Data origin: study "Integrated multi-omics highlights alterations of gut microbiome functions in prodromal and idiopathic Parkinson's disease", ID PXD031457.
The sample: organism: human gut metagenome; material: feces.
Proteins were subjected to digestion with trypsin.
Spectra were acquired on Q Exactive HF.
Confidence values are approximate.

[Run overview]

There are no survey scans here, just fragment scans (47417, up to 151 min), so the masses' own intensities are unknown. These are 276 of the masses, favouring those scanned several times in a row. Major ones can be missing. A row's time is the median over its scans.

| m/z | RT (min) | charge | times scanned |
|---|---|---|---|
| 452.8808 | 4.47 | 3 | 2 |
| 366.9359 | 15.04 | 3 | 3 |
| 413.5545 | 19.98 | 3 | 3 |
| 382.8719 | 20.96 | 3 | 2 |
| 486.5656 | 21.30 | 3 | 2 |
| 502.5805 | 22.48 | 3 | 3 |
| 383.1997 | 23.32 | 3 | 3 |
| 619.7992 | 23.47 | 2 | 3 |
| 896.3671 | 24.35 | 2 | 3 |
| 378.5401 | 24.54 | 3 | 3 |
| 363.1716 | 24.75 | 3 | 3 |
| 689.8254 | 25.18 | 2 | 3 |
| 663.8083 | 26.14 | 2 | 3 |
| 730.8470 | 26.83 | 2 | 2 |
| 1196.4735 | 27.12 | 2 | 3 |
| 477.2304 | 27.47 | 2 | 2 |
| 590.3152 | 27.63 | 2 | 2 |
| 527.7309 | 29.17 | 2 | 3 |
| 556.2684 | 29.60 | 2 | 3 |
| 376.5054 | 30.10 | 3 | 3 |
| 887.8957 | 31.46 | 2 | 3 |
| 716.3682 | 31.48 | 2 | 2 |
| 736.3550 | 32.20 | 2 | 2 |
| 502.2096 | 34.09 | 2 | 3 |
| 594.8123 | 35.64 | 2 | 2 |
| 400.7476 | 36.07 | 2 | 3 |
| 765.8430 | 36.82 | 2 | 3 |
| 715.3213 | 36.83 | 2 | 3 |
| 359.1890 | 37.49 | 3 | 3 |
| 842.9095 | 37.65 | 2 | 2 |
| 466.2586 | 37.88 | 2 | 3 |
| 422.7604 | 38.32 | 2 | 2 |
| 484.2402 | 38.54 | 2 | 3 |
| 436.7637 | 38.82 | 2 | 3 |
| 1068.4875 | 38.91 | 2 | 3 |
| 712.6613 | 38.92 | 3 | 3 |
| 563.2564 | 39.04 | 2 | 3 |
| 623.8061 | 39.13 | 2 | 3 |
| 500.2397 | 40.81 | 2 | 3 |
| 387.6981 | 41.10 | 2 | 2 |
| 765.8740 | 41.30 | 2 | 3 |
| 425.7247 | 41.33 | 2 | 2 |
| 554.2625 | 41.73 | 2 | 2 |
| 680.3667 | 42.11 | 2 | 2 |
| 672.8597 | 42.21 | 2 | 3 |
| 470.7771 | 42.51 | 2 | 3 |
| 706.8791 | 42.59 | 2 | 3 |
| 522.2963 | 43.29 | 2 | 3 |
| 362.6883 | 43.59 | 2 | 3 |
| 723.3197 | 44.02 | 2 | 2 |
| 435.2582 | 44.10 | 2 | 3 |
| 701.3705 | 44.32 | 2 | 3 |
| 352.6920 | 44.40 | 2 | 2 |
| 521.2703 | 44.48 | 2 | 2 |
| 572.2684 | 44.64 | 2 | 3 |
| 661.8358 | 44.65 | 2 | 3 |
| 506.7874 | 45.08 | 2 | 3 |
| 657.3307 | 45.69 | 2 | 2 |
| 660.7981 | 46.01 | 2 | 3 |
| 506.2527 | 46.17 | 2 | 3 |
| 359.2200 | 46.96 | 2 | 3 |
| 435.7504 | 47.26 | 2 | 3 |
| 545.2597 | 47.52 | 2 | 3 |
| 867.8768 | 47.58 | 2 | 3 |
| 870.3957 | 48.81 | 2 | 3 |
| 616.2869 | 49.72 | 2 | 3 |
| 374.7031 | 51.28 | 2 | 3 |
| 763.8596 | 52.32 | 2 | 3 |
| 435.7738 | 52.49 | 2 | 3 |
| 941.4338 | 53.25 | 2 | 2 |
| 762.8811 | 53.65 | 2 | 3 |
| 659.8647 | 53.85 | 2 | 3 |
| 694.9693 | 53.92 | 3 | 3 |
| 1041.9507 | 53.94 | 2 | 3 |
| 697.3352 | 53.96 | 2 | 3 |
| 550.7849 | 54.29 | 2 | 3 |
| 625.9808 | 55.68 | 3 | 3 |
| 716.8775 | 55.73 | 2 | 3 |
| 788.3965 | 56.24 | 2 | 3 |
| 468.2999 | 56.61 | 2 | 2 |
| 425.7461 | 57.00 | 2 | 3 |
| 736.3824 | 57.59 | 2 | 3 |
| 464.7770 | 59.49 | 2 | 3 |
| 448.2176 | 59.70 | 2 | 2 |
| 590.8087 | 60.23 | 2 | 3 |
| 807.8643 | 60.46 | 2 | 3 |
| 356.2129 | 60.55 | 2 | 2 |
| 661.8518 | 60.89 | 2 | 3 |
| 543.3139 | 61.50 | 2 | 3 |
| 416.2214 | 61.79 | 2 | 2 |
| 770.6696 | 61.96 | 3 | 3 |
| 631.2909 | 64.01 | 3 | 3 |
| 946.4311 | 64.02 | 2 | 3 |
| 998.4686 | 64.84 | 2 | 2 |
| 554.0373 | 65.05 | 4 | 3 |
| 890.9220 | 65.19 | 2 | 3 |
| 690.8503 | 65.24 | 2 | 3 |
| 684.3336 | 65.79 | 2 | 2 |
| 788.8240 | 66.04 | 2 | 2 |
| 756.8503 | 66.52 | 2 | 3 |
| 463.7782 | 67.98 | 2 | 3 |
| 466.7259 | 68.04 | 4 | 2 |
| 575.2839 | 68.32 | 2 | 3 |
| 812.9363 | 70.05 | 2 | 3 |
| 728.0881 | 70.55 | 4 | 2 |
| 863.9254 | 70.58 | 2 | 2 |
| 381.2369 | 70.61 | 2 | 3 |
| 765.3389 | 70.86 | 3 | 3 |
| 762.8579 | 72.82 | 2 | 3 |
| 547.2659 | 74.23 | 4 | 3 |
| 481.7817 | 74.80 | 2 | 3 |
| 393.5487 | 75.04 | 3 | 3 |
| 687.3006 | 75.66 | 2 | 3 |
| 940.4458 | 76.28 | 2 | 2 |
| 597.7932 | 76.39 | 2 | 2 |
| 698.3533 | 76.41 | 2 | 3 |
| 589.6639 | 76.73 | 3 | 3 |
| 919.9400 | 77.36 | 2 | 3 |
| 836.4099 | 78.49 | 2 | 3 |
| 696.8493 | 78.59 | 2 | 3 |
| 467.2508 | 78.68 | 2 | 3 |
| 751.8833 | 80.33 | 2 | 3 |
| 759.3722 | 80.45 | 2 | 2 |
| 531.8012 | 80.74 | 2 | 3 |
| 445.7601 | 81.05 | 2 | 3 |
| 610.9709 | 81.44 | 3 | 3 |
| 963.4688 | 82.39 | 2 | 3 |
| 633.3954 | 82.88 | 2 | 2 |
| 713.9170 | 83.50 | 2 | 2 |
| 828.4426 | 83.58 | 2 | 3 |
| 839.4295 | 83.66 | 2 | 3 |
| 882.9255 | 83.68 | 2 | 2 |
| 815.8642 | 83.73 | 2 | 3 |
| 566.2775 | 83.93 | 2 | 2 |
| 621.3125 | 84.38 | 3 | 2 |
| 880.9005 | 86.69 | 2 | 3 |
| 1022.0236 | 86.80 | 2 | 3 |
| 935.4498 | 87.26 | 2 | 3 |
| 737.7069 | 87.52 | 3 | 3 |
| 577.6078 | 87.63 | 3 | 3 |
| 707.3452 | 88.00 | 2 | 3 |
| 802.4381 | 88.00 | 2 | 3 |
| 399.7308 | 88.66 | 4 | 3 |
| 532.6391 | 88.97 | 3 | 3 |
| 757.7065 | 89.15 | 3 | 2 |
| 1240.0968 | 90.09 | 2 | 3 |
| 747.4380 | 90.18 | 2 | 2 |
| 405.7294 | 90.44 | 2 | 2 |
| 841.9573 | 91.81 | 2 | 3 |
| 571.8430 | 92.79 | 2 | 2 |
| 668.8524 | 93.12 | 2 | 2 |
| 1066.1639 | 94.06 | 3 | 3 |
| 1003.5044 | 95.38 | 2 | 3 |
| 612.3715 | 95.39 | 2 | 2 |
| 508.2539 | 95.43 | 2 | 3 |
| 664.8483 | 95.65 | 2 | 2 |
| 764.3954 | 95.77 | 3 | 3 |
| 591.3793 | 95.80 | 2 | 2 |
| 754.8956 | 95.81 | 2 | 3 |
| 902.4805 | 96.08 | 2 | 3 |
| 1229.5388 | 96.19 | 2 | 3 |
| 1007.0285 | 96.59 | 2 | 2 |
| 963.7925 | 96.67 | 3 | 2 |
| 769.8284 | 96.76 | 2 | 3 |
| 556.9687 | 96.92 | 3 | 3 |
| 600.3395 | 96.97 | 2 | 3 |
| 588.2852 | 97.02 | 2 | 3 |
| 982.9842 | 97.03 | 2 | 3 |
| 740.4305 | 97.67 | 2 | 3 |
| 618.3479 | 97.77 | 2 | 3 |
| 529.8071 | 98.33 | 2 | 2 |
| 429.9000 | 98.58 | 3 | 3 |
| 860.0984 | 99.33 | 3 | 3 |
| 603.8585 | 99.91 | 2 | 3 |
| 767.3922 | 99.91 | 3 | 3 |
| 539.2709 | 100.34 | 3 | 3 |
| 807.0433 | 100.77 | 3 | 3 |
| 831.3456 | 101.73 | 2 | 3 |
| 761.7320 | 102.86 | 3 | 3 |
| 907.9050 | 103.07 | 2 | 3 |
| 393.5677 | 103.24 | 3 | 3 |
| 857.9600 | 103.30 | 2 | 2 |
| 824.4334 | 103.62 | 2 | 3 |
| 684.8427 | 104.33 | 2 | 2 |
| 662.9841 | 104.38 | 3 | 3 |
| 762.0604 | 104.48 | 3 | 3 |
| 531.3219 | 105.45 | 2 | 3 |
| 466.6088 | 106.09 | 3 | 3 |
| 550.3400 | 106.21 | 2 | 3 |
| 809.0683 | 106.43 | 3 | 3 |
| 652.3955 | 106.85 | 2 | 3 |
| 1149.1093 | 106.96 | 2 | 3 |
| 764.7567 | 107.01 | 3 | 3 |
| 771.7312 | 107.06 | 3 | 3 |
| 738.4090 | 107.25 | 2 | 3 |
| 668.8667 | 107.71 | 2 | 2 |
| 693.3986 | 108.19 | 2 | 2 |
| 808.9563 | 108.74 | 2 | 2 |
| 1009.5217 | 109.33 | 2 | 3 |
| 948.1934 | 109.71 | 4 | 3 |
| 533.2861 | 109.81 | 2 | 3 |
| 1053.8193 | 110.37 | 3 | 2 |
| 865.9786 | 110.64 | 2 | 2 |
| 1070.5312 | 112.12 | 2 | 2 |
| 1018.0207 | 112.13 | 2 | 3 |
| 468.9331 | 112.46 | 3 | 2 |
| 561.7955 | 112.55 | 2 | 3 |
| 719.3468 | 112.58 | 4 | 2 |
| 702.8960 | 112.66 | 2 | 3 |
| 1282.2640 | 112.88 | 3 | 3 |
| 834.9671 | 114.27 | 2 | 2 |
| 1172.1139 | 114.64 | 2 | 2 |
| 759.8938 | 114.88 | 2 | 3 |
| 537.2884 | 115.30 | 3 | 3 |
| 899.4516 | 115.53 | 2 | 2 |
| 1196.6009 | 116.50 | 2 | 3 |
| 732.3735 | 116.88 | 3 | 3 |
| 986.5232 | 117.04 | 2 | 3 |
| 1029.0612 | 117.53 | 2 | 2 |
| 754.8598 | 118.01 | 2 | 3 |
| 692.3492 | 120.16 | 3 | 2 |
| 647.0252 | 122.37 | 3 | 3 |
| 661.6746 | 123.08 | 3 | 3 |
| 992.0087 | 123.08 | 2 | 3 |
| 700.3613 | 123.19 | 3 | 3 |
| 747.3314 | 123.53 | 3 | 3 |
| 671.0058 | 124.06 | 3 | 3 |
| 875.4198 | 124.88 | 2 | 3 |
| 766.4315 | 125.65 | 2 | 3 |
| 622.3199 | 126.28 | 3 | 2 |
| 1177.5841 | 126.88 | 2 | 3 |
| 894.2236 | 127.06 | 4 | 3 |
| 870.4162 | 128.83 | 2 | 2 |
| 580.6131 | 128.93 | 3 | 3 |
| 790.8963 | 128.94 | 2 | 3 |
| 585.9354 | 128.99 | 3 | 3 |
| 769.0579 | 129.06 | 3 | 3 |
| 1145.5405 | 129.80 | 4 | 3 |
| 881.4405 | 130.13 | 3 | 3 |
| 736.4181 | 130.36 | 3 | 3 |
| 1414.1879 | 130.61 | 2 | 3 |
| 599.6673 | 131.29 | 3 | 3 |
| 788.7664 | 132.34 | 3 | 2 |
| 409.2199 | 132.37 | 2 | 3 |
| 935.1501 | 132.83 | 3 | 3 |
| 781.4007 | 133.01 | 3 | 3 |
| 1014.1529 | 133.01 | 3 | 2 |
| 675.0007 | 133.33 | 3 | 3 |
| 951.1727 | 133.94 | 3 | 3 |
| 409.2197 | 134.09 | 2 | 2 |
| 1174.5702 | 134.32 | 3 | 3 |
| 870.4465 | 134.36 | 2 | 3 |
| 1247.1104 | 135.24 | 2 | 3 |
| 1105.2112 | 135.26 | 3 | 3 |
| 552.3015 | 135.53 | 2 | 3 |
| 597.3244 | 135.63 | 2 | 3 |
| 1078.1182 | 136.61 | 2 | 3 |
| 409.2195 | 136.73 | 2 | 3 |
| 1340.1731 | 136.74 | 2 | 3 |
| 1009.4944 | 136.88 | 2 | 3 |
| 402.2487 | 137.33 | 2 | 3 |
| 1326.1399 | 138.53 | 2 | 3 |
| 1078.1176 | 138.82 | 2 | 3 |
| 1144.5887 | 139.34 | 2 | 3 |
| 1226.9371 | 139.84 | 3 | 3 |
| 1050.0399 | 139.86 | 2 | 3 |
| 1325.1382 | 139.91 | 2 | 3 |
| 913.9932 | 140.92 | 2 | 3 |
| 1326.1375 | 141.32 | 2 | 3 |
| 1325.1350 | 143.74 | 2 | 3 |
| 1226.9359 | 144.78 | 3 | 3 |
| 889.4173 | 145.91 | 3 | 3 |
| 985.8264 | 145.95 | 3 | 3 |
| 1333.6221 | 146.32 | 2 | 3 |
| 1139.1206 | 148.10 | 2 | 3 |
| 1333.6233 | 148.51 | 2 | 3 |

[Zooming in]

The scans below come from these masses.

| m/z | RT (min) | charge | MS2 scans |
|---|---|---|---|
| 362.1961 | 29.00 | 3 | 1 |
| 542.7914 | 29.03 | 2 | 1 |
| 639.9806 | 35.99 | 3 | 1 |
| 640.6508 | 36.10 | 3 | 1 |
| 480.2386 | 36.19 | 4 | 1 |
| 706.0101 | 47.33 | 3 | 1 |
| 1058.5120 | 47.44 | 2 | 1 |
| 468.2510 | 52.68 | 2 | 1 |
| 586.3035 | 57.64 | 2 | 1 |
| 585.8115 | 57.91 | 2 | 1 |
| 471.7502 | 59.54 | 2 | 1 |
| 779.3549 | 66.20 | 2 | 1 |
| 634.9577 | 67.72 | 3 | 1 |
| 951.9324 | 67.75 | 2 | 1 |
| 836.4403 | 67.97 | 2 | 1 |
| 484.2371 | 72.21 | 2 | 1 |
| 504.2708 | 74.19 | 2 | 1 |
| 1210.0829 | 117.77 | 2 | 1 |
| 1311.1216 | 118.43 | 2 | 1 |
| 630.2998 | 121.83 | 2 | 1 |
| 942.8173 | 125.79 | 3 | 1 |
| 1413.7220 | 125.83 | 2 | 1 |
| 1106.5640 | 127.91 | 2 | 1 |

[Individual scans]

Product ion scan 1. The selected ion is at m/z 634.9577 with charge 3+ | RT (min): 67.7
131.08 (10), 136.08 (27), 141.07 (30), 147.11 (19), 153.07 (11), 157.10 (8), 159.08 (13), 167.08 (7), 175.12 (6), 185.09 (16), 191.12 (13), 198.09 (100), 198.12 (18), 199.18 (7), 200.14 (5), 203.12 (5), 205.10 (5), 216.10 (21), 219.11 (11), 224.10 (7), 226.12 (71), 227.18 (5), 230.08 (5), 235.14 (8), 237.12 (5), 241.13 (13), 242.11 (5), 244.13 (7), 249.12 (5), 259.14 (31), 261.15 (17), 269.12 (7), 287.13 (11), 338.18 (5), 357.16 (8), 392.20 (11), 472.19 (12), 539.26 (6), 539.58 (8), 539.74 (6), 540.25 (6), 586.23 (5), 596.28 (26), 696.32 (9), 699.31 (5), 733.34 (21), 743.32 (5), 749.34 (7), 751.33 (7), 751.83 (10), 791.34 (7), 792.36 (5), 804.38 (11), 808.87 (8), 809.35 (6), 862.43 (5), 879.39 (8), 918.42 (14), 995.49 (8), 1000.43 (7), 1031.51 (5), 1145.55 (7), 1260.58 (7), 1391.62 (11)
Top candidate: GTGAPQMDNLNAHGFMNK
ID confidence: 0.99
Other contenders: none in contention
Fragment matches:
147.11: y1 +K
261.15: y2 +N
131.08: y2²⁺
392.20: y3 +M
539.26: y4 +F
596.28: y5 +G
733.34: y6 +H
804.38: y7 +A
918.42: y8 +N
1031.51: y9 +L
1145.55: y10 +N
1260.58: y11 +D
1391.62: y12 +M
696.32: y12²⁺
808.87: y14²⁺ +PQ
159.08: b2 +GT
216.10: b3 +G
287.13: b4 +A
244.13: y2-NH3
751.33: y13-H2O²⁺
751.83: y13-NH3²⁺
141.07: b2-H2O
198.09: b3-H2O
269.12: b4-H2O
259.14: a4
205.10: internal GF
226.12: internal PQ
230.08: internal DN
357.16: internal PQM
472.19: internal PQMD
586.23: internal PQMDN

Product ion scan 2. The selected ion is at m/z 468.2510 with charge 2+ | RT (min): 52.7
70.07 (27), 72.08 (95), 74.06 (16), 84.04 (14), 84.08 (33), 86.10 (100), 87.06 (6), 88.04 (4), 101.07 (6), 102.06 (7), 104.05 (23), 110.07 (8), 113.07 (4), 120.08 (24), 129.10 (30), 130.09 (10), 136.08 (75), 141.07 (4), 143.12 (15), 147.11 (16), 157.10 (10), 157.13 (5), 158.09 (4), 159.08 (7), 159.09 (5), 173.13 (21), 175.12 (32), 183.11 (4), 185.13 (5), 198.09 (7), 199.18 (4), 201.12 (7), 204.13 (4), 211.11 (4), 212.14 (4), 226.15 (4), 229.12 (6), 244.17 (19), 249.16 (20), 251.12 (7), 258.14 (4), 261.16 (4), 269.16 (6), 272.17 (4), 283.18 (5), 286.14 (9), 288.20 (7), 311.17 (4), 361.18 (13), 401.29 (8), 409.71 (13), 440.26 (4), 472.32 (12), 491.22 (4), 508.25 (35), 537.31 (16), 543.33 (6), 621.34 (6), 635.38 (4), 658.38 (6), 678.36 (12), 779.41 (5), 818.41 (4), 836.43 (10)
Top candidate: VGTGIFGER
ID confidence: 0.99
Other contenders: none in contention
Fragment matches:
175.12: y1 +R
361.18: y3 +GE
508.25: y4 +F
621.34: y5 +I
311.17: y5²⁺
678.36: y6 +G
779.41: y7 +T
836.43: y8 +G
157.10: b2 +VG
258.14: b3 +T
158.09: y1-NH3
491.22: y4-NH3
409.71: y8-H2O²⁺
129.10: a2
141.07: internal GT-H2O
159.08: internal GT
72.08: Imm-V
74.06: Imm-T
84.04: Imm-E-H2O
86.10: Imm-L/I
102.06: Imm-E
120.08: Imm-F

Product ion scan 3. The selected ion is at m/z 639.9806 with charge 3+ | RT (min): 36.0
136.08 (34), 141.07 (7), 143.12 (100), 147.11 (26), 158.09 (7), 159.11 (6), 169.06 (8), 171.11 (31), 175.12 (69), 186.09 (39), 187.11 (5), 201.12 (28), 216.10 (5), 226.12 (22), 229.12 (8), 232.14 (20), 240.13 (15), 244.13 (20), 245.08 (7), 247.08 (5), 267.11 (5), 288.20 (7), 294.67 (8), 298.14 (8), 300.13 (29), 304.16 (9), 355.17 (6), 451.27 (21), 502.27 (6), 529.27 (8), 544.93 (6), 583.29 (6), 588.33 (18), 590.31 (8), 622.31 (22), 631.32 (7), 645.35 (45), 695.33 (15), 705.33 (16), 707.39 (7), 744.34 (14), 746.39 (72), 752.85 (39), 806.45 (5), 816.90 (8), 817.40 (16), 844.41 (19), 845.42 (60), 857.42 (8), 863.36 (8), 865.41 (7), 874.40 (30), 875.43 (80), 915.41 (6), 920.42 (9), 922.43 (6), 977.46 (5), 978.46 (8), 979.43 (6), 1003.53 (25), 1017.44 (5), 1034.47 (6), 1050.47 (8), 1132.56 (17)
Top candidate: GLDKDEQEKETGHYIR
ID confidence: 0.99
Other contenders: none in contention
Fragment matches:
175.12: y1 +R
288.20: y2 +I
451.27: y3 +Y
588.33: y4 +H
294.67: y4²⁺
645.35: y5 +G
746.39: y6 +T
875.43: y7 +E
1003.53: y8 +K
502.27: y8²⁺
1132.56: y9 +E
695.33: y11²⁺ +EQ
752.85: y12²⁺ +D
816.90: y13²⁺ +K
544.93: y13³⁺
874.40: y14²⁺ +D
171.11: b2 +GL
529.27: b5 +DKD
915.41: b8 +EQE
158.09: y1-NH3
857.42: y7-H2O
622.31: y10-NH3²⁺
744.34: y12-NH3²⁺
865.41: y14-H2O²⁺
143.12: a2
201.12: internal LD-CO
229.12: internal LD
244.13: internal DK
245.08: internal DE
136.08: Imm-Y

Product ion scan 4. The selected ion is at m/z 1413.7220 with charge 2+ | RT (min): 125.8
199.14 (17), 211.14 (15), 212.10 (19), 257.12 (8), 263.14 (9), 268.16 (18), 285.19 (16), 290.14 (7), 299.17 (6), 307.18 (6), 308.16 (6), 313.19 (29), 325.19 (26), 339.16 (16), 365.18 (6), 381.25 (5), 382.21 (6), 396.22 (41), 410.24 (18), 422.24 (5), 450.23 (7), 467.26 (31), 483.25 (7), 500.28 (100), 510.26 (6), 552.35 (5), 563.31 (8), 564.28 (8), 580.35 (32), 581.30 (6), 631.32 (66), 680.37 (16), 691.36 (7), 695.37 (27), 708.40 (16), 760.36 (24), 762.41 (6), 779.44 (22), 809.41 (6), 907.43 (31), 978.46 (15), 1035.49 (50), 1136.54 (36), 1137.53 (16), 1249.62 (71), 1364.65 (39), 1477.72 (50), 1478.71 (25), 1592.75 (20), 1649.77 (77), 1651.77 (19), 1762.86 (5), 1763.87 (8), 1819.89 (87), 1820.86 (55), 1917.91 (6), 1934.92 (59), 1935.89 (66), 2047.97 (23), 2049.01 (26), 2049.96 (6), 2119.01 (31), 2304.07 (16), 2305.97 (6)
Top candidate: VVNPLGQAIDGLGDIDLTGAFEMPLDR
ID confidence: 0.98
Other contenders: none in contention
Fragment matches:
290.14: y2 +DR
500.28: y4 +PL
631.32: y5 +M
760.36: y6 +E
907.43: y7 +F
978.46: y8 +A
1035.49: y9 +G
1136.54: y10 +T
1249.62: y11 +L
1364.65: y12 +D
1477.72: y13 +I
1592.75: y14 +D
1649.77: y15 +G
1762.86: y16 +L
1819.89: y17 +G
1934.92: y18 +D
2047.97: y19 +I
2119.01: y20 +A
199.14: b2 +VV
313.19: b3 +N
410.24: b4 +P
580.35: b6 +LG
708.40: b7 +Q
779.44: b8 +A
483.25: y4-NH3
1917.91: y18-NH3
563.31: b6-NH3
762.41: b8-NH3
285.19: a3
552.35: a6
211.14: internal PL
212.10: internal NP
257.12: internal GQA
268.16: internal PLG
299.17: internal LGQ
325.19: internal NPL
382.21: internal NPLG
396.22: internal PLGQ
467.26: internal PLGQA
1763.87: y16+i

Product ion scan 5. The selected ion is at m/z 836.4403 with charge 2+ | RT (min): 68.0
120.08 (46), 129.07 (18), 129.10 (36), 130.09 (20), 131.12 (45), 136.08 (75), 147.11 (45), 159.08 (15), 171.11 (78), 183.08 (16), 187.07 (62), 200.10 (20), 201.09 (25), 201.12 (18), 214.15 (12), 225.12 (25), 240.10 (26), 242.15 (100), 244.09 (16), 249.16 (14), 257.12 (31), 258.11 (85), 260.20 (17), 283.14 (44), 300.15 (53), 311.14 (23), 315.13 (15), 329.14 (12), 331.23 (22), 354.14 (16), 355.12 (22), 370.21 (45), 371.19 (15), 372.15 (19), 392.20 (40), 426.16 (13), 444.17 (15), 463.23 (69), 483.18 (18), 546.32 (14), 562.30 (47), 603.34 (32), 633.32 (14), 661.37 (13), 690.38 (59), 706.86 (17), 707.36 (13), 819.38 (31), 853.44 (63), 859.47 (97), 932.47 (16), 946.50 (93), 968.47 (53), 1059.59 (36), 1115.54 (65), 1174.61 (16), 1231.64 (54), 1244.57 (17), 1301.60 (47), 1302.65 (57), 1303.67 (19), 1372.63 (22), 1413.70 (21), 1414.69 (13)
Top candidate: IQQAGDISPTVVAGGMK
ID confidence: 0.99
Other contenders: none in contention
Fragment matches:
147.11: y1 +K
392.20: y4 +GGM
463.23: y5 +A
562.30: y6 +V
661.37: y7 +V
859.47: y9 +PT
946.50: y10 +S
1059.59: y11 +I
1174.61: y12 +D
1231.64: y13 +G
242.15: b2 +IQ
370.21: b3 +Q
129.10: y1-H2O
130.09: y1-NH3
1413.70: y15-NH3
706.86: y15-H2O²⁺
707.36: y15-NH3²⁺
225.12: b2-NH3
214.15: a2
244.09: internal AGD
257.12: internal QAG
372.15: internal QAGD
Looks chimeric with: IGEAGEFDYSGSQALK (2+, m/z 836.40): b2 171.11, y2 260.20, b3 300.15, y3 331.23, b4 371.19, y5 546.32, y6 603.34, y7 690.38, y8 853.44, y9 968.47, y10 1115.54, y11 1244.57, y12 1301.60, y13 1372.63

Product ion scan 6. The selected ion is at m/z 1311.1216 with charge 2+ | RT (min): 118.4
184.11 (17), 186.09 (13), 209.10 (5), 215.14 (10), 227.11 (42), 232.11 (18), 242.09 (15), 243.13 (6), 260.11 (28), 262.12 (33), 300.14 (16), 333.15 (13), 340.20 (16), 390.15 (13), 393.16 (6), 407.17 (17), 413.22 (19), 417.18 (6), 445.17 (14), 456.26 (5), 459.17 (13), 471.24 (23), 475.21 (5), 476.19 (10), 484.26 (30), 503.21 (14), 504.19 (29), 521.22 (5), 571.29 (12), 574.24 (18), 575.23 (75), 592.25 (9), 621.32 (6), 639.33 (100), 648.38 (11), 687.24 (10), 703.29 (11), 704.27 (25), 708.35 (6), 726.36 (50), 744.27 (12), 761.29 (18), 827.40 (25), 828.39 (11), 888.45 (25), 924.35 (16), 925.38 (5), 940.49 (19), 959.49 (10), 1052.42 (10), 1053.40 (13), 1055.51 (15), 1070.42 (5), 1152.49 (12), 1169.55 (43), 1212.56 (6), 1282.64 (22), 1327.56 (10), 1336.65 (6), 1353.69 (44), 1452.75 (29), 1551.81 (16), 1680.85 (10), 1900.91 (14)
Top candidate: QMFNAEGYEVVAINDLTSPAMLAH
ID confidence: 0.99
Other contenders: none in contention
Fragment matches:
227.11: y2 +AH
340.20: y3 +L
471.24: y4 +M
639.33: y6 +PA
726.36: y7 +S
827.40: y8 +T
940.49: y9 +L
1055.51: y10 +D
1169.55: y11 +N
1282.64: y12 +I
1353.69: y13 +A
1452.75: y14 +V
1551.81: y15 +V
1680.85: y16 +E
1900.91: y18 +GY
260.11: b2 +QM
407.17: b3 +F
521.22: b4 +N
592.25: b5 +A
1070.42: b9
209.10: y2-H2O
708.35: y7-H2O
1336.65: y13-NH3
242.09: b2-H2O
390.15: b3-NH3
503.21: b4-H2O
504.19: b4-NH3
574.24: b5-H2O
575.23: b5-NH3
703.29: b6-H2O
704.27: b6-NH3
761.29: b7-NH3
924.35: b8-NH3
1052.42: b9-H2O
1053.40: b9-NH3
232.11: a2
186.09: internal NA
215.14: internal LT
262.12: internal FN
300.14: internal PAM
333.15: internal FNA
393.16: internal MFN
413.22: internal PAML
484.26: internal PAMLA

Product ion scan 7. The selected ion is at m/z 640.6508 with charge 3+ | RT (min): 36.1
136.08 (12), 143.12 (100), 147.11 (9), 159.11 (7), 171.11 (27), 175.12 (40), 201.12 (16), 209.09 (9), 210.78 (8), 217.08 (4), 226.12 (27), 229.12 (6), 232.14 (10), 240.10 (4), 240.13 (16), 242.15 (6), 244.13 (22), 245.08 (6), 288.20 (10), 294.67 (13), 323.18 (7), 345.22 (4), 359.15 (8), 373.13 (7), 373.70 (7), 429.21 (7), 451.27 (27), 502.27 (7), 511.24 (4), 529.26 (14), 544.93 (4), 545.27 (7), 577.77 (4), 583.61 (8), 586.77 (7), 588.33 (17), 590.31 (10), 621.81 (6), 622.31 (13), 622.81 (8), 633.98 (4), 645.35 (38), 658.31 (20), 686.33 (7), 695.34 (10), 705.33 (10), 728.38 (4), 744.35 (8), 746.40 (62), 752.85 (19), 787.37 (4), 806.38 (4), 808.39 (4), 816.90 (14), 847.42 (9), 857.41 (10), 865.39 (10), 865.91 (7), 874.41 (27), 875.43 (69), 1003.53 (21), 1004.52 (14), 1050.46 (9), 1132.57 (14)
Top candidate: GLDKDEQEKETGHYIR via the M+2 peak
ID confidence: 0.99
Other contenders: none in contention
Fragment matches:
175.12: y1 +R
288.20: y2 +I
451.27: y3 +Y
588.33: y4 +H
294.67: y4²⁺
645.35: y5 +G
323.18: y5²⁺
746.40: y6 +T
373.70: y6²⁺
875.43: y7 +E
1003.53: y8 +K
502.27: y8²⁺
1132.57: y9 +E
695.34: y11²⁺ +EQ
752.85: y12²⁺ +D
816.90: y13²⁺ +K
544.93: y13³⁺
874.41: y14²⁺ +D
171.11: b2 +GL
529.26: b5 +DKD
658.31: b6 +E
586.77: b10²⁺
728.38: y6-H2O
429.21: y7-H2O²⁺
621.81: y10-H2O²⁺
622.31: y10-NH3²⁺
686.33: y11-H2O²⁺
744.35: y12-NH3²⁺
808.39: y13-NH3²⁺
865.91: y14-NH3²⁺
511.24: b5-H2O
577.77: b10-H2O²⁺
143.12: a2
633.98: p-H2O³⁺
201.12: internal LD-CO
217.08: internal DE-CO
229.12: internal LD
244.13: internal DK
245.08: internal DE
359.15: internal DKD
373.13: internal DEQ
136.08: Imm-Y
545.27: y13³⁺+i

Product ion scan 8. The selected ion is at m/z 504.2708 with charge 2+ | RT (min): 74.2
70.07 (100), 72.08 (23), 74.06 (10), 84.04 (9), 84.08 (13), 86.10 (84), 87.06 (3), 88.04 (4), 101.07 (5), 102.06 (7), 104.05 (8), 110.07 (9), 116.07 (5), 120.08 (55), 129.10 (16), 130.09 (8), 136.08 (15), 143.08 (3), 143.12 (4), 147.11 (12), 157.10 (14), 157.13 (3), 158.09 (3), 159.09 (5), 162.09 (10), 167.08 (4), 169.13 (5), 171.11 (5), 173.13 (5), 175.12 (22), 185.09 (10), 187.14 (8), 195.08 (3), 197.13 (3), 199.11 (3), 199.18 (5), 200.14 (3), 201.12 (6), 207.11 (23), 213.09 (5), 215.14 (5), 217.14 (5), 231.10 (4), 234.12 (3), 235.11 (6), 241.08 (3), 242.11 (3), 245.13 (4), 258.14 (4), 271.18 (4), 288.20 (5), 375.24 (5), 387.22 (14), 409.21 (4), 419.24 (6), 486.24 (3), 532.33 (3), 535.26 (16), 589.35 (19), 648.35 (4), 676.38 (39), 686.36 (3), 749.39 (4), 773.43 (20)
Top candidate: FSPSGLMIR
ID confidence: 0.99
Other contenders: none in contention
Fragment matches:
175.12: y1 +R
288.20: y2 +I
419.24: y3 +M
532.33: y4 +L
589.35: y5 +G
676.38: y6 +S
773.43: y7 +P
387.22: y7²⁺
235.11: b2 +FS
158.09: y1-NH3
271.18: y2-NH3
207.11: a2
143.12: internal GL-CO
157.10: internal SP-CO
167.08: internal SP-H2O
171.11: internal GL
185.09: internal SP
217.14: internal LM-CO
242.11: internal PSG
245.13: internal LM
258.14: internal SGL
486.24: internal PSGLM
70.07: Imm-P
86.10: Imm-L/I
104.05: Imm-M
120.08: Imm-F

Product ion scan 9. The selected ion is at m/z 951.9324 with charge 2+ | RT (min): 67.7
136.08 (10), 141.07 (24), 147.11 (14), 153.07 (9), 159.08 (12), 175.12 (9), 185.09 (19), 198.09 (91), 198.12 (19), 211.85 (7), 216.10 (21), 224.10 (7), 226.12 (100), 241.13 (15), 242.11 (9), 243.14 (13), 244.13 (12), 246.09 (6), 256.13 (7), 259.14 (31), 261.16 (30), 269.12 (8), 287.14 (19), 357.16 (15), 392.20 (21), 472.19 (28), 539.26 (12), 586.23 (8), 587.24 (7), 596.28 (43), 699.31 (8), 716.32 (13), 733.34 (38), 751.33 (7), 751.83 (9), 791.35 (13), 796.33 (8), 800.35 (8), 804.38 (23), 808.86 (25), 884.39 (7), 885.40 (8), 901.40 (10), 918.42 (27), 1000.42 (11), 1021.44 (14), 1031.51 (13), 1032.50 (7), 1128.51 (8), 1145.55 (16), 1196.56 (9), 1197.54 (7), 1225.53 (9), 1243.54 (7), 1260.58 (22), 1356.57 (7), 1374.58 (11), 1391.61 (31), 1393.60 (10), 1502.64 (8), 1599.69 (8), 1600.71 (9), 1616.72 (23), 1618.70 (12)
The same neutral mass as scan 1, at another charge and at about the same time. The peaks in common include scan 1's y6, y7, y8, y9, y10, y11, y12 and y14²⁺.
Top candidate: GTGAPQMDNLNAHGFMNK
ID confidence: 0.99
Other contenders: none in contention
Fragment matches:
147.11: y1 +K
261.16: y2 +N
392.20: y3 +M
539.26: y4 +F
596.28: y5 +G
733.34: y6 +H
804.38: y7 +A
918.42: y8 +N
1031.51: y9 +L
1145.55: y10 +N
1260.58: y11 +D
1391.61: y12 +M
1616.72: y14 +PQ
808.86: y14²⁺
159.08: b2 +GT
216.10: b3 +G
287.14: b4 +A
243.14: y2-H2O
244.13: y2-NH3
716.32: y6-NH3
901.40: y8-NH3
1128.51: y10-NH3
1243.54: y11-NH3
1374.58: y12-NH3
1502.64: y13-NH3
751.33: y13-H2O²⁺
751.83: y13-NH3²⁺
1599.69: y14-NH3
800.35: y14-NH3²⁺
141.07: b2-H2O
198.09: b3-H2O
269.12: b4-H2O
259.14: a4
226.12: internal PQ
246.09: internal MN
357.16: internal PQM
472.19: internal PQMD
586.23: internal PQMDN
699.31: internal PQMDNL
1600.71: y14-NH3+i

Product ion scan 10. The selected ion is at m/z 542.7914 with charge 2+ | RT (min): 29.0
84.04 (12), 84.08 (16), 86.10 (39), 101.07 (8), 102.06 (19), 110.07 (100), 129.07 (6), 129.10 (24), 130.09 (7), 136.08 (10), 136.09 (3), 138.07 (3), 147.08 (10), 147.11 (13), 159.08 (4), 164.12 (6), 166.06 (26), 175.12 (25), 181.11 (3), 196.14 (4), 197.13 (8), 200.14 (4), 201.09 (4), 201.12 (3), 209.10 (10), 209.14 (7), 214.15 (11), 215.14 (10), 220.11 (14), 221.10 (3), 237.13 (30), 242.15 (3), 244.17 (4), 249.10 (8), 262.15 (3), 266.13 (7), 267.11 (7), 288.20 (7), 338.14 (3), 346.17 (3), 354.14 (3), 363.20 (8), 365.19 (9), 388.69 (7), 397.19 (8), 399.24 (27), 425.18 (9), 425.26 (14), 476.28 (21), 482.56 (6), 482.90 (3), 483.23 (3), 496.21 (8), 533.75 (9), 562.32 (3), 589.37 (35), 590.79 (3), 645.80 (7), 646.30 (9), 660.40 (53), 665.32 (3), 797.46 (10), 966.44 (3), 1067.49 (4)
Top candidate: ASEHAILTSR
ID confidence: 0.99
Other contenders: none in contention
Fragment matches:
175.12: y1 +R
262.15: y2 +S
363.20: y3 +T
476.28: y4 +L
589.37: y5 +I
660.40: y6 +A
797.46: y7 +H
399.24: y7²⁺
159.08: b2 +AS
425.18: b4 +EH
496.21: b5 +A
346.17: y3-NH3
397.19: a4
181.11: internal HA-CO
197.13: internal LT-H2O
209.10: internal HA
215.14: internal LT
249.10: internal EH-H2O
267.11: internal EH
338.14: internal EHA
354.14: internal SEH
84.04: Imm-E-H2O
86.10: Imm-L/I
102.06: Imm-E
110.07: Imm-H

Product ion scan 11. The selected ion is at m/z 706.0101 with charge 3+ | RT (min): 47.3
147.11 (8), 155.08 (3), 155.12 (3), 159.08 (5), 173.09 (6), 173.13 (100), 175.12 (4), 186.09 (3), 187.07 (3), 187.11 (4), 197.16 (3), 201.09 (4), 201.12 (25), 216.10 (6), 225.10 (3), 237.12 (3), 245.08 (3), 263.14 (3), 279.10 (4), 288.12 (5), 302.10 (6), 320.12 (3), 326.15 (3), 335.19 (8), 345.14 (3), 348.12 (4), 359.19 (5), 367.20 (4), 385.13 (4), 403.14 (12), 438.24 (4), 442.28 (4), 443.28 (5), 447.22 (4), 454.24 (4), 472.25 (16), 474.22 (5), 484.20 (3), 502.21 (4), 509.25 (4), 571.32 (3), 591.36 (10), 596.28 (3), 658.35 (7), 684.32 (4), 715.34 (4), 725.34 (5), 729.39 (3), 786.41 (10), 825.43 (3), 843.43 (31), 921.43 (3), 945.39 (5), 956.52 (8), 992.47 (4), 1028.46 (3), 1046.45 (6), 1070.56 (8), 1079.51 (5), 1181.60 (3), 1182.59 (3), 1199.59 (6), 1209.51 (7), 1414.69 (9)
Top candidate: TVTGEDVSQENLGGASVHSTK
ID confidence: 0.99
Other contenders: none in contention
Fragment matches:
147.11: y1 +K
335.19: y3 +ST
472.25: y4 +H
571.32: y5 +V
658.35: y6 +S
729.39: y7 +A
786.41: y8 +G
843.43: y9 +G
956.52: y10 +L
1070.56: y11 +N
1199.59: y12 +E
1414.69: y14 +SQ
201.12: b2 +TV
359.19: b4 +TG
454.24: y4-H2O
825.43: y9-H2O
1181.60: y12-H2O
1182.59: y12-NH3
684.32: b7-H2O
1028.46: b10-H2O
173.13: a2
159.08: internal TG
186.09: internal GGA
187.07: internal GE
187.11: internal VS
216.10: internal SQ
225.10: internal HS
245.08: internal ED
288.12: internal TGE
302.10: internal GED
326.15: internal HST
345.14: internal SQE
403.14: internal TGED

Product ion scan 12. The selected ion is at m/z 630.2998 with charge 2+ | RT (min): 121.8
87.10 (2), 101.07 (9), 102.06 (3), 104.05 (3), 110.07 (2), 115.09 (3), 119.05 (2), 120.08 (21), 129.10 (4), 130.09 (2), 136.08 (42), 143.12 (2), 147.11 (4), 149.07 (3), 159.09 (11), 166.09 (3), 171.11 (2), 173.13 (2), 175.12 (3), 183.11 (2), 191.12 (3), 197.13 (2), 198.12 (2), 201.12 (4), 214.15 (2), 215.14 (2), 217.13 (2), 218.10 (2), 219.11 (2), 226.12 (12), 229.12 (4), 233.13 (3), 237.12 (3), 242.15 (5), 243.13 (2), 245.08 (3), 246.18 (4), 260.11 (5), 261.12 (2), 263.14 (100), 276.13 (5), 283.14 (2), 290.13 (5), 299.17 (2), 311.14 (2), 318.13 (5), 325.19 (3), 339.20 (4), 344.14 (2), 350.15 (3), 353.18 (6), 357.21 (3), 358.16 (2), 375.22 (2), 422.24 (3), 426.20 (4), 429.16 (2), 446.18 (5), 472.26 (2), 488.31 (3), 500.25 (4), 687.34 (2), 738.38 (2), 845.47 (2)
Top candidate: WMQLGAFYPF
ID confidence: 0.98
Other contenders: none in contention
Fragment matches:
166.09: y1 +F
263.14: y2 +P
426.20: y3 +Y
318.13: b2 +WM
446.18: b3 +Q
429.16: b3-NH3
290.13: a2
143.12: internal LG-CO
171.11: internal LG
191.12: internal AF-CO
214.15: internal QL-CO
219.11: internal AF
233.13: internal YP-CO
242.15: internal QL
260.11: internal MQ
261.12: internal YP
276.13: internal GAF
283.14: internal FY-CO
299.17: internal QLG
311.14: internal FY
101.07: Imm-Q
104.05: Imm-M
120.08: Imm-F
136.08: Imm-Y
159.09: Imm-W

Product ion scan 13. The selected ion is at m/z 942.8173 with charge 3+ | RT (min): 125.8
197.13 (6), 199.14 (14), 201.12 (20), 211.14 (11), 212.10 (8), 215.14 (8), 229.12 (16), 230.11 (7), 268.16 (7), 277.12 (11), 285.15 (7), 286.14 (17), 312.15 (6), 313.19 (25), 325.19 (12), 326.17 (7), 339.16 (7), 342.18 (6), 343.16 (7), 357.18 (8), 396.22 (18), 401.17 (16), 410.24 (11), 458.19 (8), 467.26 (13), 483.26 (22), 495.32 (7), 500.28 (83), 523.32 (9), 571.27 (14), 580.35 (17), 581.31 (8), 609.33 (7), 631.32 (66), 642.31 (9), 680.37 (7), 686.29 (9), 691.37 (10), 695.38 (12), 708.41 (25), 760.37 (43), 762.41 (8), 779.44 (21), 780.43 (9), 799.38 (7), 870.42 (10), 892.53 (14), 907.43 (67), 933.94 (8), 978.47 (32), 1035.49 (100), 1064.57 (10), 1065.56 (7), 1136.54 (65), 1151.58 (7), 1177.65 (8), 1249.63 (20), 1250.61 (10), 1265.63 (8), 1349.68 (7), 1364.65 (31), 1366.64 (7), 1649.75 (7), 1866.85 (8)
Same neutral mass as scan 4, in a different charge state and at about the same time. Shared peaks include that scan's y5, y6, y7, y8, y9, y10, y11 and y12.
Top candidate: VVNPLGQAIDGLGDIDLTGAFEMPLDR
ID confidence: 0.99
Other contenders: none in contention
Fragment matches:
500.28: y4
631.32: y5 +M
760.37: y6 +E
907.43: y7 +F
978.47: y8 +A
1035.49: y9 +G
1136.54: y10 +T
1249.63: y11 +L
1364.65: y12 +D
199.14: b2 +VV
313.19: b3 +N
410.24: b4 +P
523.32: b5 +L
580.35: b6 +G
708.41: b7 +Q
779.44: b8 +A
892.53: b9 +I
1064.57: b11 +DG
1177.65: b12 +L
483.26: y4-NH3
691.37: b7-NH3
762.41: b8-NH3
197.13: internal LT-H2O
201.12: internal ID-CO
211.14: internal PL
212.10: internal NP
215.14: internal LT
229.12: internal ID
230.11: internal TGA
268.16: internal PLG
277.12: internal FE
286.14: internal IDG
325.19: internal NPL
326.17: internal PLD
343.16: internal DGLG
357.18: internal AIDG
396.22: internal PLGQ
401.17: internal GDID
467.26: internal PLGQA

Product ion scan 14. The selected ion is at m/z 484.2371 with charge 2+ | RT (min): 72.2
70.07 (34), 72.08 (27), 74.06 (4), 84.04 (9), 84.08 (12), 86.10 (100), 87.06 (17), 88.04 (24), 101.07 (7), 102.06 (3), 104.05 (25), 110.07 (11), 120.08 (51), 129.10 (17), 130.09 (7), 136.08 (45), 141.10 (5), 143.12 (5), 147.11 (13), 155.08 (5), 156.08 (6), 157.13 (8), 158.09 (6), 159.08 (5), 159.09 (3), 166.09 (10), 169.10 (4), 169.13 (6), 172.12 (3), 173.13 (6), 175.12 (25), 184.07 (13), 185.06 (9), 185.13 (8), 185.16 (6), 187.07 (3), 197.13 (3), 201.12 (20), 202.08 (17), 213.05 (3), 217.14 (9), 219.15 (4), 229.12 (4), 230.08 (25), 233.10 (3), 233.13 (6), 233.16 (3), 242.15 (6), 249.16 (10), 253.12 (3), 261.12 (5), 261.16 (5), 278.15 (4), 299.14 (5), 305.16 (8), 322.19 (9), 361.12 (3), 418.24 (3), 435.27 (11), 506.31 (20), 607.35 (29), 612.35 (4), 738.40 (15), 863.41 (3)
Top candidate: NDMTALFR
ID confidence: 0.99
Other contenders: none in contention
Fragment matches:
175.12: y1 +R
322.19: y2 +F
435.27: y3 +L
506.31: y4 +A
607.35: y5 +T
738.40: y6 +M
230.08: b2 +ND
361.12: b3 +M
158.09: y1-NH3
305.16: y2-NH3
418.24: y3-NH3
213.05: b2-NH3
87.06: a1
202.08: a2
157.13: internal AL-CO
185.13: internal AL
233.10: internal MT
233.16: internal LF-CO
261.16: internal LF
74.06: Imm-T
86.10: Imm-L/I
88.04: Imm-D
104.05: Imm-M
120.08: Imm-F

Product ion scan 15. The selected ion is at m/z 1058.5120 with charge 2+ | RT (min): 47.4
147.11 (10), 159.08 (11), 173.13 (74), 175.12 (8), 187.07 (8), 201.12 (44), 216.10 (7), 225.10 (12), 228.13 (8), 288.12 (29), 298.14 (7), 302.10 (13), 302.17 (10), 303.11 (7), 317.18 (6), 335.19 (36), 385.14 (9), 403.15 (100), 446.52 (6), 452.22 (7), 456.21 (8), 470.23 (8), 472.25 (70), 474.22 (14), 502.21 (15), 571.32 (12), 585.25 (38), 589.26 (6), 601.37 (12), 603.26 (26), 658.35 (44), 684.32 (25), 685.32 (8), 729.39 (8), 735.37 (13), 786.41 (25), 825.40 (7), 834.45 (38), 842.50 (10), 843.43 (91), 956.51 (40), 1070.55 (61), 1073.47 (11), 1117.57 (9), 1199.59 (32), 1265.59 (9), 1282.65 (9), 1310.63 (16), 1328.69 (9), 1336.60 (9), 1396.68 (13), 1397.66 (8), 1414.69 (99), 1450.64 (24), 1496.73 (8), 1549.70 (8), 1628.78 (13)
The same neutral mass as scan 11, at another charge and at about the same time. Recurring here: scan 11's y6, y7, y8, y9, y10, y11, y12 and y14.
Top candidate: TVTGEDVSQENLGGASVHSTK
ID confidence: 0.99
Other contenders: none in contention
Fragment matches:
147.11: y1 +K
335.19: y3 +ST
472.25: y4 +H
571.32: y5 +V
658.35: y6 +S
729.39: y7 +A
786.41: y8 +G
843.43: y9 +G
956.51: y10 +L
1070.55: y11 +N
1199.59: y12 +E
1414.69: y14 +SQ
1628.78: y16 +DV
201.12: b2 +TV
302.17: b3 +T
603.26: b6 +GED
317.18: y3-H2O
1310.63: y13-NH3
1396.68: y14-H2O
1397.66: y14-NH3
1496.73: y15-NH3
470.23: b5-H2O
585.25: b6-H2O
684.32: b7-H2O
173.13: a2
159.08: internal TG
187.07: internal GE
216.10: internal SQ
225.10: internal HS
228.13: internal NL
288.12: internal TGE
302.10: internal GED
403.15: internal TGED

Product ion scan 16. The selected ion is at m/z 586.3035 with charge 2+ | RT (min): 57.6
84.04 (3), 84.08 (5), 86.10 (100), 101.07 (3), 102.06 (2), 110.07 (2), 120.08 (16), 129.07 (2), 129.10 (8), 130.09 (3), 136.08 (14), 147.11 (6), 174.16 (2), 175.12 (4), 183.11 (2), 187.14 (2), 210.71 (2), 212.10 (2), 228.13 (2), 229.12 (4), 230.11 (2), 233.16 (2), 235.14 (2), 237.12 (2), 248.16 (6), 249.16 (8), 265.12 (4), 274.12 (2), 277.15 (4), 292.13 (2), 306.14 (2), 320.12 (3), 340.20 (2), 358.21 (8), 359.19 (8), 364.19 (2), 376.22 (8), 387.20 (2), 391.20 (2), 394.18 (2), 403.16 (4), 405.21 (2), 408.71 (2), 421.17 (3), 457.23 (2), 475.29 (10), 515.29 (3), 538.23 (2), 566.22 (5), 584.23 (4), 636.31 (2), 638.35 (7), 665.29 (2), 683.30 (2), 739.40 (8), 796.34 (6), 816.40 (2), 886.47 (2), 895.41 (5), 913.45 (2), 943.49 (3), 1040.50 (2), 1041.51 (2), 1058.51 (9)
Top candidate: IN[+0.9840]GFTYVQTK
ID confidence: 0.99
Other contenders: none in contention
Fragment matches:
147.11: y1 +K
248.16: y2 +T
376.22: y3 +Q
475.29: y4 +V
638.35: y5 +Y
739.40: y6 +T
886.47: y7 +F
943.49: y8 +G
1058.51: y9 +N[+0.9840]
229.12: b2 +IN[+0.9840]
129.10: y1-H2O
130.09: y1-NH3
358.21: y3-H2O
359.19: y3-NH3
1040.50: y9-H2O
212.10: internal QT-H2O
228.13: internal VQ
230.11: internal QT
237.12: internal TY-CO
265.12: internal TY
306.14: internal GFT
320.12: internal N[+0.9840]GF
364.19: internal TYV
391.20: internal YVQ
421.17: internal N[+0.9840]GFT
84.04: Imm-Q-NH3
84.08: Imm-K-NH3
86.10: Imm-L/I
101.07: Imm-Q
120.08: Imm-F
136.08: Imm-Y
1041.51: y9-H2O+i

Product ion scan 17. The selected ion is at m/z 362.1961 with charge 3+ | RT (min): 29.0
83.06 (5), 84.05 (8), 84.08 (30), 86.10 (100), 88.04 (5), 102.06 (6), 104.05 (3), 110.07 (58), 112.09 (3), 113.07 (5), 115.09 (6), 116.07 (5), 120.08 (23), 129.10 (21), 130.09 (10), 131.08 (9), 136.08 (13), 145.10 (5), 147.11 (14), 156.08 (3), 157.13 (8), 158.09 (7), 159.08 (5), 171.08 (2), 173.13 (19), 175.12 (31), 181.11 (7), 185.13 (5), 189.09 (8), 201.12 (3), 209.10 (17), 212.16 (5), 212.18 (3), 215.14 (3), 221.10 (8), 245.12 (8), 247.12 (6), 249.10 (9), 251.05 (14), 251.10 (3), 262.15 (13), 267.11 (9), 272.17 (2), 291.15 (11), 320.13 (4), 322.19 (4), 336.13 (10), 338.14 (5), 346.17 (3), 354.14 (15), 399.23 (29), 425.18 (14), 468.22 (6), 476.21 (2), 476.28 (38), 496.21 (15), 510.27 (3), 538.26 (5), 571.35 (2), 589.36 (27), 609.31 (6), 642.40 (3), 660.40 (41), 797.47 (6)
Same neutral mass as scan 10, in a different charge state and at about the same time. The peaks in common include that scan's b5, y1, y2, y4, y5, y6, y7 and y7²⁺.
Top candidate: ASEHAILTSR
ID confidence: 0.99
Other contenders: none in contention
Fragment matches:
175.12: y1 +R
262.15: y2 +S
476.28: y4 +LT
589.36: y5 +I
660.40: y6 +A
797.47: y7 +H
399.23: y7²⁺
159.08: b2 +AS
425.18: b4 +EH
496.21: b5 +A
158.09: y1-NH3
245.12: y2-NH3
346.17: y3-NH3
571.35: y5-H2O
642.40: y6-H2O
131.08: a2
468.22: a5
157.13: internal AI-CO
171.08: internal TS-H2O
181.11: internal HA-CO
185.13: internal AI
189.09: internal TS
209.10: internal HA
215.14: internal LT
249.10: internal EH-H2O
267.11: internal EH
320.13: internal EHA-H2O
322.19: internal HAI
336.13: internal SEH-H2O
338.14: internal EHA
354.14: internal SEH
84.05: Imm-E-H2O
86.10: Imm-L/I
102.06: Imm-E
110.07: Imm-H
112.09: Imm-R-NH3

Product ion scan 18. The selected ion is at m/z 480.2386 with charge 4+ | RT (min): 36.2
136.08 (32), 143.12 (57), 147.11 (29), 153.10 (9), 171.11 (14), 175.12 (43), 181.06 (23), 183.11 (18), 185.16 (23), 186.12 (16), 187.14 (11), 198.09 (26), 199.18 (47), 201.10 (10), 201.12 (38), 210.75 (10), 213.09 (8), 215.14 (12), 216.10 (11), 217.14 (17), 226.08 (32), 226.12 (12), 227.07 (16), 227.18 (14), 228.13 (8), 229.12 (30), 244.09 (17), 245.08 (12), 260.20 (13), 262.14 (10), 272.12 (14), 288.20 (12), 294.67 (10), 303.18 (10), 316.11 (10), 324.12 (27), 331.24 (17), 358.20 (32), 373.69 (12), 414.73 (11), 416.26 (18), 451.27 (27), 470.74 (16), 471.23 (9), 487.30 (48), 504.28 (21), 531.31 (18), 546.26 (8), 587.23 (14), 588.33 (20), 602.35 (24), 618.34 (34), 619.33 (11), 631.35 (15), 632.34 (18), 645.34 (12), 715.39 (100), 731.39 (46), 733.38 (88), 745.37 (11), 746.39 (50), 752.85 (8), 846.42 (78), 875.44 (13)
The same neutral mass as scan 3, at another charge and at about the same time. The peaks in common include that scan's y2, y3, y4, y4²⁺, y5, y6, y7 and y12²⁺.
Top candidate: GLDKDEQEKETGHYIR
ID confidence: 0.99
Other contenders: none in contention
Fragment matches:
175.12: y1 +R
288.20: y2 +I
451.27: y3 +Y
588.33: y4 +H
294.67: y4²⁺
645.34: y5 +G
746.39: y6 +T
875.44: y7 +E
752.85: y12²⁺
171.11: b2 +GL
153.10: b2-H2O
143.12: a2
471.23: internal GHYI
136.08: Imm-Y

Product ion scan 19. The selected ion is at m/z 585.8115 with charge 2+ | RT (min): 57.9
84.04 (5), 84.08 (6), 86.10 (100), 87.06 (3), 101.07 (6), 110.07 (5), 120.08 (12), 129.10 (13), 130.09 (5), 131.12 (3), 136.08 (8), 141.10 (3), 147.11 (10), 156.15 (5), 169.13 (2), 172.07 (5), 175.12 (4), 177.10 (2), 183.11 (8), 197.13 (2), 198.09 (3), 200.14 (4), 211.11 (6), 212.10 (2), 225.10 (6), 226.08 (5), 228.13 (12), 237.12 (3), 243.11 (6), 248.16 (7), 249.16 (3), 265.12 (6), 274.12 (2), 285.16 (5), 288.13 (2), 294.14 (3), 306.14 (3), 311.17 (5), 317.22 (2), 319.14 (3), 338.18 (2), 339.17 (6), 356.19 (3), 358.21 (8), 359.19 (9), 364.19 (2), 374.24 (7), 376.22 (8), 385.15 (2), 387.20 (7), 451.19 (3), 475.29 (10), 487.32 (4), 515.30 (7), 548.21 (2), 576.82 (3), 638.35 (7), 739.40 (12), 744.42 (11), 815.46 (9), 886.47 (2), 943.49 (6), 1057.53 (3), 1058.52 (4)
Compared with scan 16, this peptide measures about 0.98 Da lighter. Recurring here: scan 16's y1, y2, y3, y4, y5, y6, y7 and y8. Moved by the same mass: scan 16's b2 to 228.13, y9 to 1057.53.
Top candidate: INGFTYVQTK
ID confidence: 0.99
Other contenders: none in contention
Fragment matches:
147.11: y1 +K
248.16: y2 +T
376.22: y3 +Q
475.29: y4 +V
638.35: y5 +Y
739.40: y6 +T
886.47: y7 +F
943.49: y8 +G
1057.53: y9 +N
228.13: b2 +IN
285.16: b3 +G
129.10: y1-H2O
130.09: y1-NH3
358.21: y3-H2O
359.19: y3-NH3
311.17: y5-NH3²⁺
211.11: b2-NH3
200.14: a2
172.07: internal NG
237.12: internal TY-CO
265.12: internal TY
288.13: internal GFT-H2O
306.14: internal GFT
319.14: internal NGF
364.19: internal TYV
84.04: Imm-Q-NH3
84.08: Imm-K-NH3
86.10: Imm-L/I
87.06: Imm-N
101.07: Imm-Q
120.08: Imm-F
136.08: Imm-Y

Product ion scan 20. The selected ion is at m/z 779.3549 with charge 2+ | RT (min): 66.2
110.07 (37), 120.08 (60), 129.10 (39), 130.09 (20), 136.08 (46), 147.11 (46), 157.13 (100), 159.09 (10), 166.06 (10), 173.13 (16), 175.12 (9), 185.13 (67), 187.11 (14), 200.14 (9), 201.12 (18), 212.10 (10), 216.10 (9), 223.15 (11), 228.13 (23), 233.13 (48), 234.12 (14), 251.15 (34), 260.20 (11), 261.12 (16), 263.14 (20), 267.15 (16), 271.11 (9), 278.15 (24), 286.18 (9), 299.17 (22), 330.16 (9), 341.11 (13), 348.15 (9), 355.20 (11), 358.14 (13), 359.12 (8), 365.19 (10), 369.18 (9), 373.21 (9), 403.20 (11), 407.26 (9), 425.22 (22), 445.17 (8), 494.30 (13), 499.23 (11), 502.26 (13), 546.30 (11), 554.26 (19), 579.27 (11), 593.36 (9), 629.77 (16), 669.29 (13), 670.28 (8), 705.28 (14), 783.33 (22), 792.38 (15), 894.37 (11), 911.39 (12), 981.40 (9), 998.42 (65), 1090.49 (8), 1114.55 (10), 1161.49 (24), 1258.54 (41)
Top candidate: ALNPYSQNDEFMK via the M+1 peak
ID confidence: 0.99
Other contenders: none in contention
Fragment matches:
147.11: y1 +K
278.15: y2 +M
425.22: y3 +F
554.26: y4 +E
669.29: y5 +D
783.33: y6 +N
911.39: y7 +Q
998.42: y8 +S
1161.49: y9 +Y
1258.54: y10 +P
629.77: y10²⁺
185.13: b2 +AL
299.17: b3 +N
129.10: y1-H2O
130.09: y1-NH3
261.12: y2-NH3
894.37: y7-NH3
981.40: y8-NH3
157.13: a2
200.14: internal LN-CO
212.10: internal NP
216.10: internal SQ
228.13: internal LN
341.11: internal NDE-H2O
348.15: internal PYS
358.14: internal QND
359.12: internal NDE
445.17: internal SQND
120.08: Imm-F
136.08: Imm-Y

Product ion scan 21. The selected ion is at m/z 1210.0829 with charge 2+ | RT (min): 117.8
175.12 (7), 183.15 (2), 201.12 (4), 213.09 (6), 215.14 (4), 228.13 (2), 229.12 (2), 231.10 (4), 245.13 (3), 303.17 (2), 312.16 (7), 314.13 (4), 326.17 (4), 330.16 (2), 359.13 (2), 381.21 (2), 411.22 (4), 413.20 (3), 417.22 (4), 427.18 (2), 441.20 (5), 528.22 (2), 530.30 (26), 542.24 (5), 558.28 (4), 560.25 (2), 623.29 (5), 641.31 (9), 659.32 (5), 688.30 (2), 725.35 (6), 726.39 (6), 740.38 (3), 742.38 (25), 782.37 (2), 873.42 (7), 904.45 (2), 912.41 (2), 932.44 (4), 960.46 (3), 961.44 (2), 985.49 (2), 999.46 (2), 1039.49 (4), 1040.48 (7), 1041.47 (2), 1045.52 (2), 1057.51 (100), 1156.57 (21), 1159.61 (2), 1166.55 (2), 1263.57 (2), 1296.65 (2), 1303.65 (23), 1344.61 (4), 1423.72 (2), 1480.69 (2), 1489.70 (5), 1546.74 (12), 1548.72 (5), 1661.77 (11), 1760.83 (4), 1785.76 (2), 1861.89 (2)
Top candidate: VDLTETVDGWFVPSMPDLNQR
ID confidence: 0.99
Other contenders: none in contention
Fragment matches:
175.12: y1 +R
303.17: y2 +Q
417.22: y3 +N
530.30: y4 +L
742.38: y6 +PD
960.46: y8 +SM
1057.51: y9 +P
1156.57: y10 +V
1303.65: y11 +F
1489.70: y12 +W
1661.77: y14 +DG
1760.83: y15 +V
1861.89: y16 +T
558.28: b5
659.32: b6 +T
873.42: b8 +VD
1546.74: b14
725.35: y6-NH3
1039.49: y9-H2O
1040.48: y9-NH3
411.22: b4-H2O
641.31: b6-H2O
740.38: b7-H2O
201.12: internal TV
213.09: internal PD
215.14: internal LT
228.13: internal LN
229.12: internal DL
231.10: internal TE
312.16: internal DLT-H2O
326.17: internal PDL
330.16: internal DLT
359.13: internal DGW

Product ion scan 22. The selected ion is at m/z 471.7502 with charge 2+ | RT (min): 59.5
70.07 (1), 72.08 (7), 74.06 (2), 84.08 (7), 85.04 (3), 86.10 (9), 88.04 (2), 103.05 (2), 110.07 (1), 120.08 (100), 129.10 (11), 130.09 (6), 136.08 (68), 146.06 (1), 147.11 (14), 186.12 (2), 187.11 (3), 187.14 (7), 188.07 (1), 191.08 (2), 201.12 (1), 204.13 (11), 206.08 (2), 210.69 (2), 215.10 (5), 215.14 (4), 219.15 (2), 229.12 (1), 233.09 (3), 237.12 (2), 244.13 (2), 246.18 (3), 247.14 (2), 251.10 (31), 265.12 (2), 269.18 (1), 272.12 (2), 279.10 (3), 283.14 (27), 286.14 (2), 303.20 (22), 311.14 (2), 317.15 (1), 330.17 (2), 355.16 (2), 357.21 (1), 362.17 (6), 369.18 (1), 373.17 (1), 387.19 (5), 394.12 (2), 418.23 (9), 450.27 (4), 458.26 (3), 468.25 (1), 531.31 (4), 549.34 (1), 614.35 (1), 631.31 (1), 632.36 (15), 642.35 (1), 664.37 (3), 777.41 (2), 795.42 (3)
Top candidate: FYTIDGVK
ID confidence: 0.99
Other contenders: none in contention
Fragment matches:
147.11: y1 +K
246.18: y2 +V
303.20: y3 +G
418.23: y4 +D
531.31: y5 +I
632.36: y6 +T
795.42: y7 +Y
311.14: b2 +FY
129.10: y1-H2O
130.09: y1-NH3
614.35: y6-H2O
777.41: y7-H2O
283.14: a2
187.14: internal TI-CO
201.12: internal ID-CO
215.14: internal TI
229.12: internal ID
237.12: internal YT-CO
265.12: internal YT
272.12: internal DGV
286.14: internal IDG
330.17: internal TID
387.19: internal TIDG
72.08: Imm-V
74.06: Imm-T
84.08: Imm-K-NH3
86.10: Imm-L/I
88.04: Imm-D
120.08: Imm-F
136.08: Imm-Y
Looks chimeric with: DYDVFVGK (2+, m/z 471.73): y2 204.13, b2 279.10, b3 394.12, y4 450.27, y5 549.34, y6 664.37

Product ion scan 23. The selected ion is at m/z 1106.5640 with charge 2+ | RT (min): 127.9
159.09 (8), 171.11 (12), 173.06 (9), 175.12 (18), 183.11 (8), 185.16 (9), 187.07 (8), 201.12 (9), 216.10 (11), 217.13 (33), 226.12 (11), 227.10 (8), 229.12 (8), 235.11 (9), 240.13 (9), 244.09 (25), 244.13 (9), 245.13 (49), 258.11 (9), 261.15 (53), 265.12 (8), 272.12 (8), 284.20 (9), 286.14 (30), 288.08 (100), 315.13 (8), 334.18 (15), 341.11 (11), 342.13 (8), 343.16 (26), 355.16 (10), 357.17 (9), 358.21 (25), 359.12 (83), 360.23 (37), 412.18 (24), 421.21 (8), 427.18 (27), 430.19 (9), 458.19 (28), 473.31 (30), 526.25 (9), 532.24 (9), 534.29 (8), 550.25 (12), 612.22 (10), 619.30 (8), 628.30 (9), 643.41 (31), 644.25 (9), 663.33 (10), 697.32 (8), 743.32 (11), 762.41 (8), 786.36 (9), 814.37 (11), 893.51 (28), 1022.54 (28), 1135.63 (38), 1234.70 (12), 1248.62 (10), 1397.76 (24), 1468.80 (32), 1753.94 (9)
Top candidate: DGDAVDGIAYVIESYGLIVNK via the M+1 peak
ID confidence: 0.99
Other contenders: none in contention
Fragment matches:
261.15: y2 +NK
360.23: y3 +V
473.31: y4 +I
643.41: y6 +GL
893.51: y8 +SY
1022.54: y9 +E
1135.63: y10 +I
1234.70: y11 +V
1397.76: y12 +Y
1468.80: y13 +A
1753.94: y16 +DGI
173.06: b2 +DG
288.08: b3 +D
359.12: b4 +A
458.19: b5 +V
743.32: b8 +DGI
814.37: b9 +A
244.13: y2-NH3
341.11: b4-H2O
612.22: b7-H2O
430.19: a5
786.36: a9
171.11: internal AV
187.07: internal DA
235.11: internal AY
244.09: internal GDA
272.12: internal VDG
284.20: internal GLI
286.14: internal DAV
334.18: internal AYV
343.16: internal GDAV
357.17: internal DGIA
421.21: internal SYGL

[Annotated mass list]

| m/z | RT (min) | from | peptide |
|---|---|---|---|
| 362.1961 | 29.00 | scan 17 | ASEHAILTSR |
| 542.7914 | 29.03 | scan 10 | ASEHAILTSR |
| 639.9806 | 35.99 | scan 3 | GLDKDEQEKETGHYIR |
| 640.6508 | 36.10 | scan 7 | GLDKDEQEKETGHYIR via the M+2 peak |
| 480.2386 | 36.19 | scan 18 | GLDKDEQEKETGHYIR |
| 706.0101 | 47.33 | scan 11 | TVTGEDVSQENLGGASVHSTK |
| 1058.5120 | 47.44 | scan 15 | TVTGEDVSQENLGGASVHSTK |
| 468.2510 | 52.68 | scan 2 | VGTGIFGER |
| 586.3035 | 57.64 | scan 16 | IN[+0.9840]GFTYVQTK |
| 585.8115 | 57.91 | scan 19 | INGFTYVQTK |
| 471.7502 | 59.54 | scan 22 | FYTIDGVK |
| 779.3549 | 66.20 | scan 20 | ALNPYSQNDEFMK via the M+1 peak |
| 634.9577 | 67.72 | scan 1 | GTGAPQMDNLNAHGFMNK |
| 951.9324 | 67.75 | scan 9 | GTGAPQMDNLNAHGFMNK |
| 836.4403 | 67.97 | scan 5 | IQQAGDISPTVVAGGMK |
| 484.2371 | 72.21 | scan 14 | NDMTALFR |
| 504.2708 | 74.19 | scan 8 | FSPSGLMIR |
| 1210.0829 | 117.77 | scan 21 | VDLTETVDGWFVPSMPDLNQR |
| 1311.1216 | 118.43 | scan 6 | QMFNAEGYEVVAINDLTSPAMLAH |
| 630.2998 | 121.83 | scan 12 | WMQLGAFYPF |
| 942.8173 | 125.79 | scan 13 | VVNPLGQAIDGLGDIDLTGAFEMPLDR |
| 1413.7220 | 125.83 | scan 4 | VVNPLGQAIDGLGDIDLTGAFEMPLDR |
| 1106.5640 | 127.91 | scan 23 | DGDAVDGIAYVIESYGLIVNK via the M+1 peak |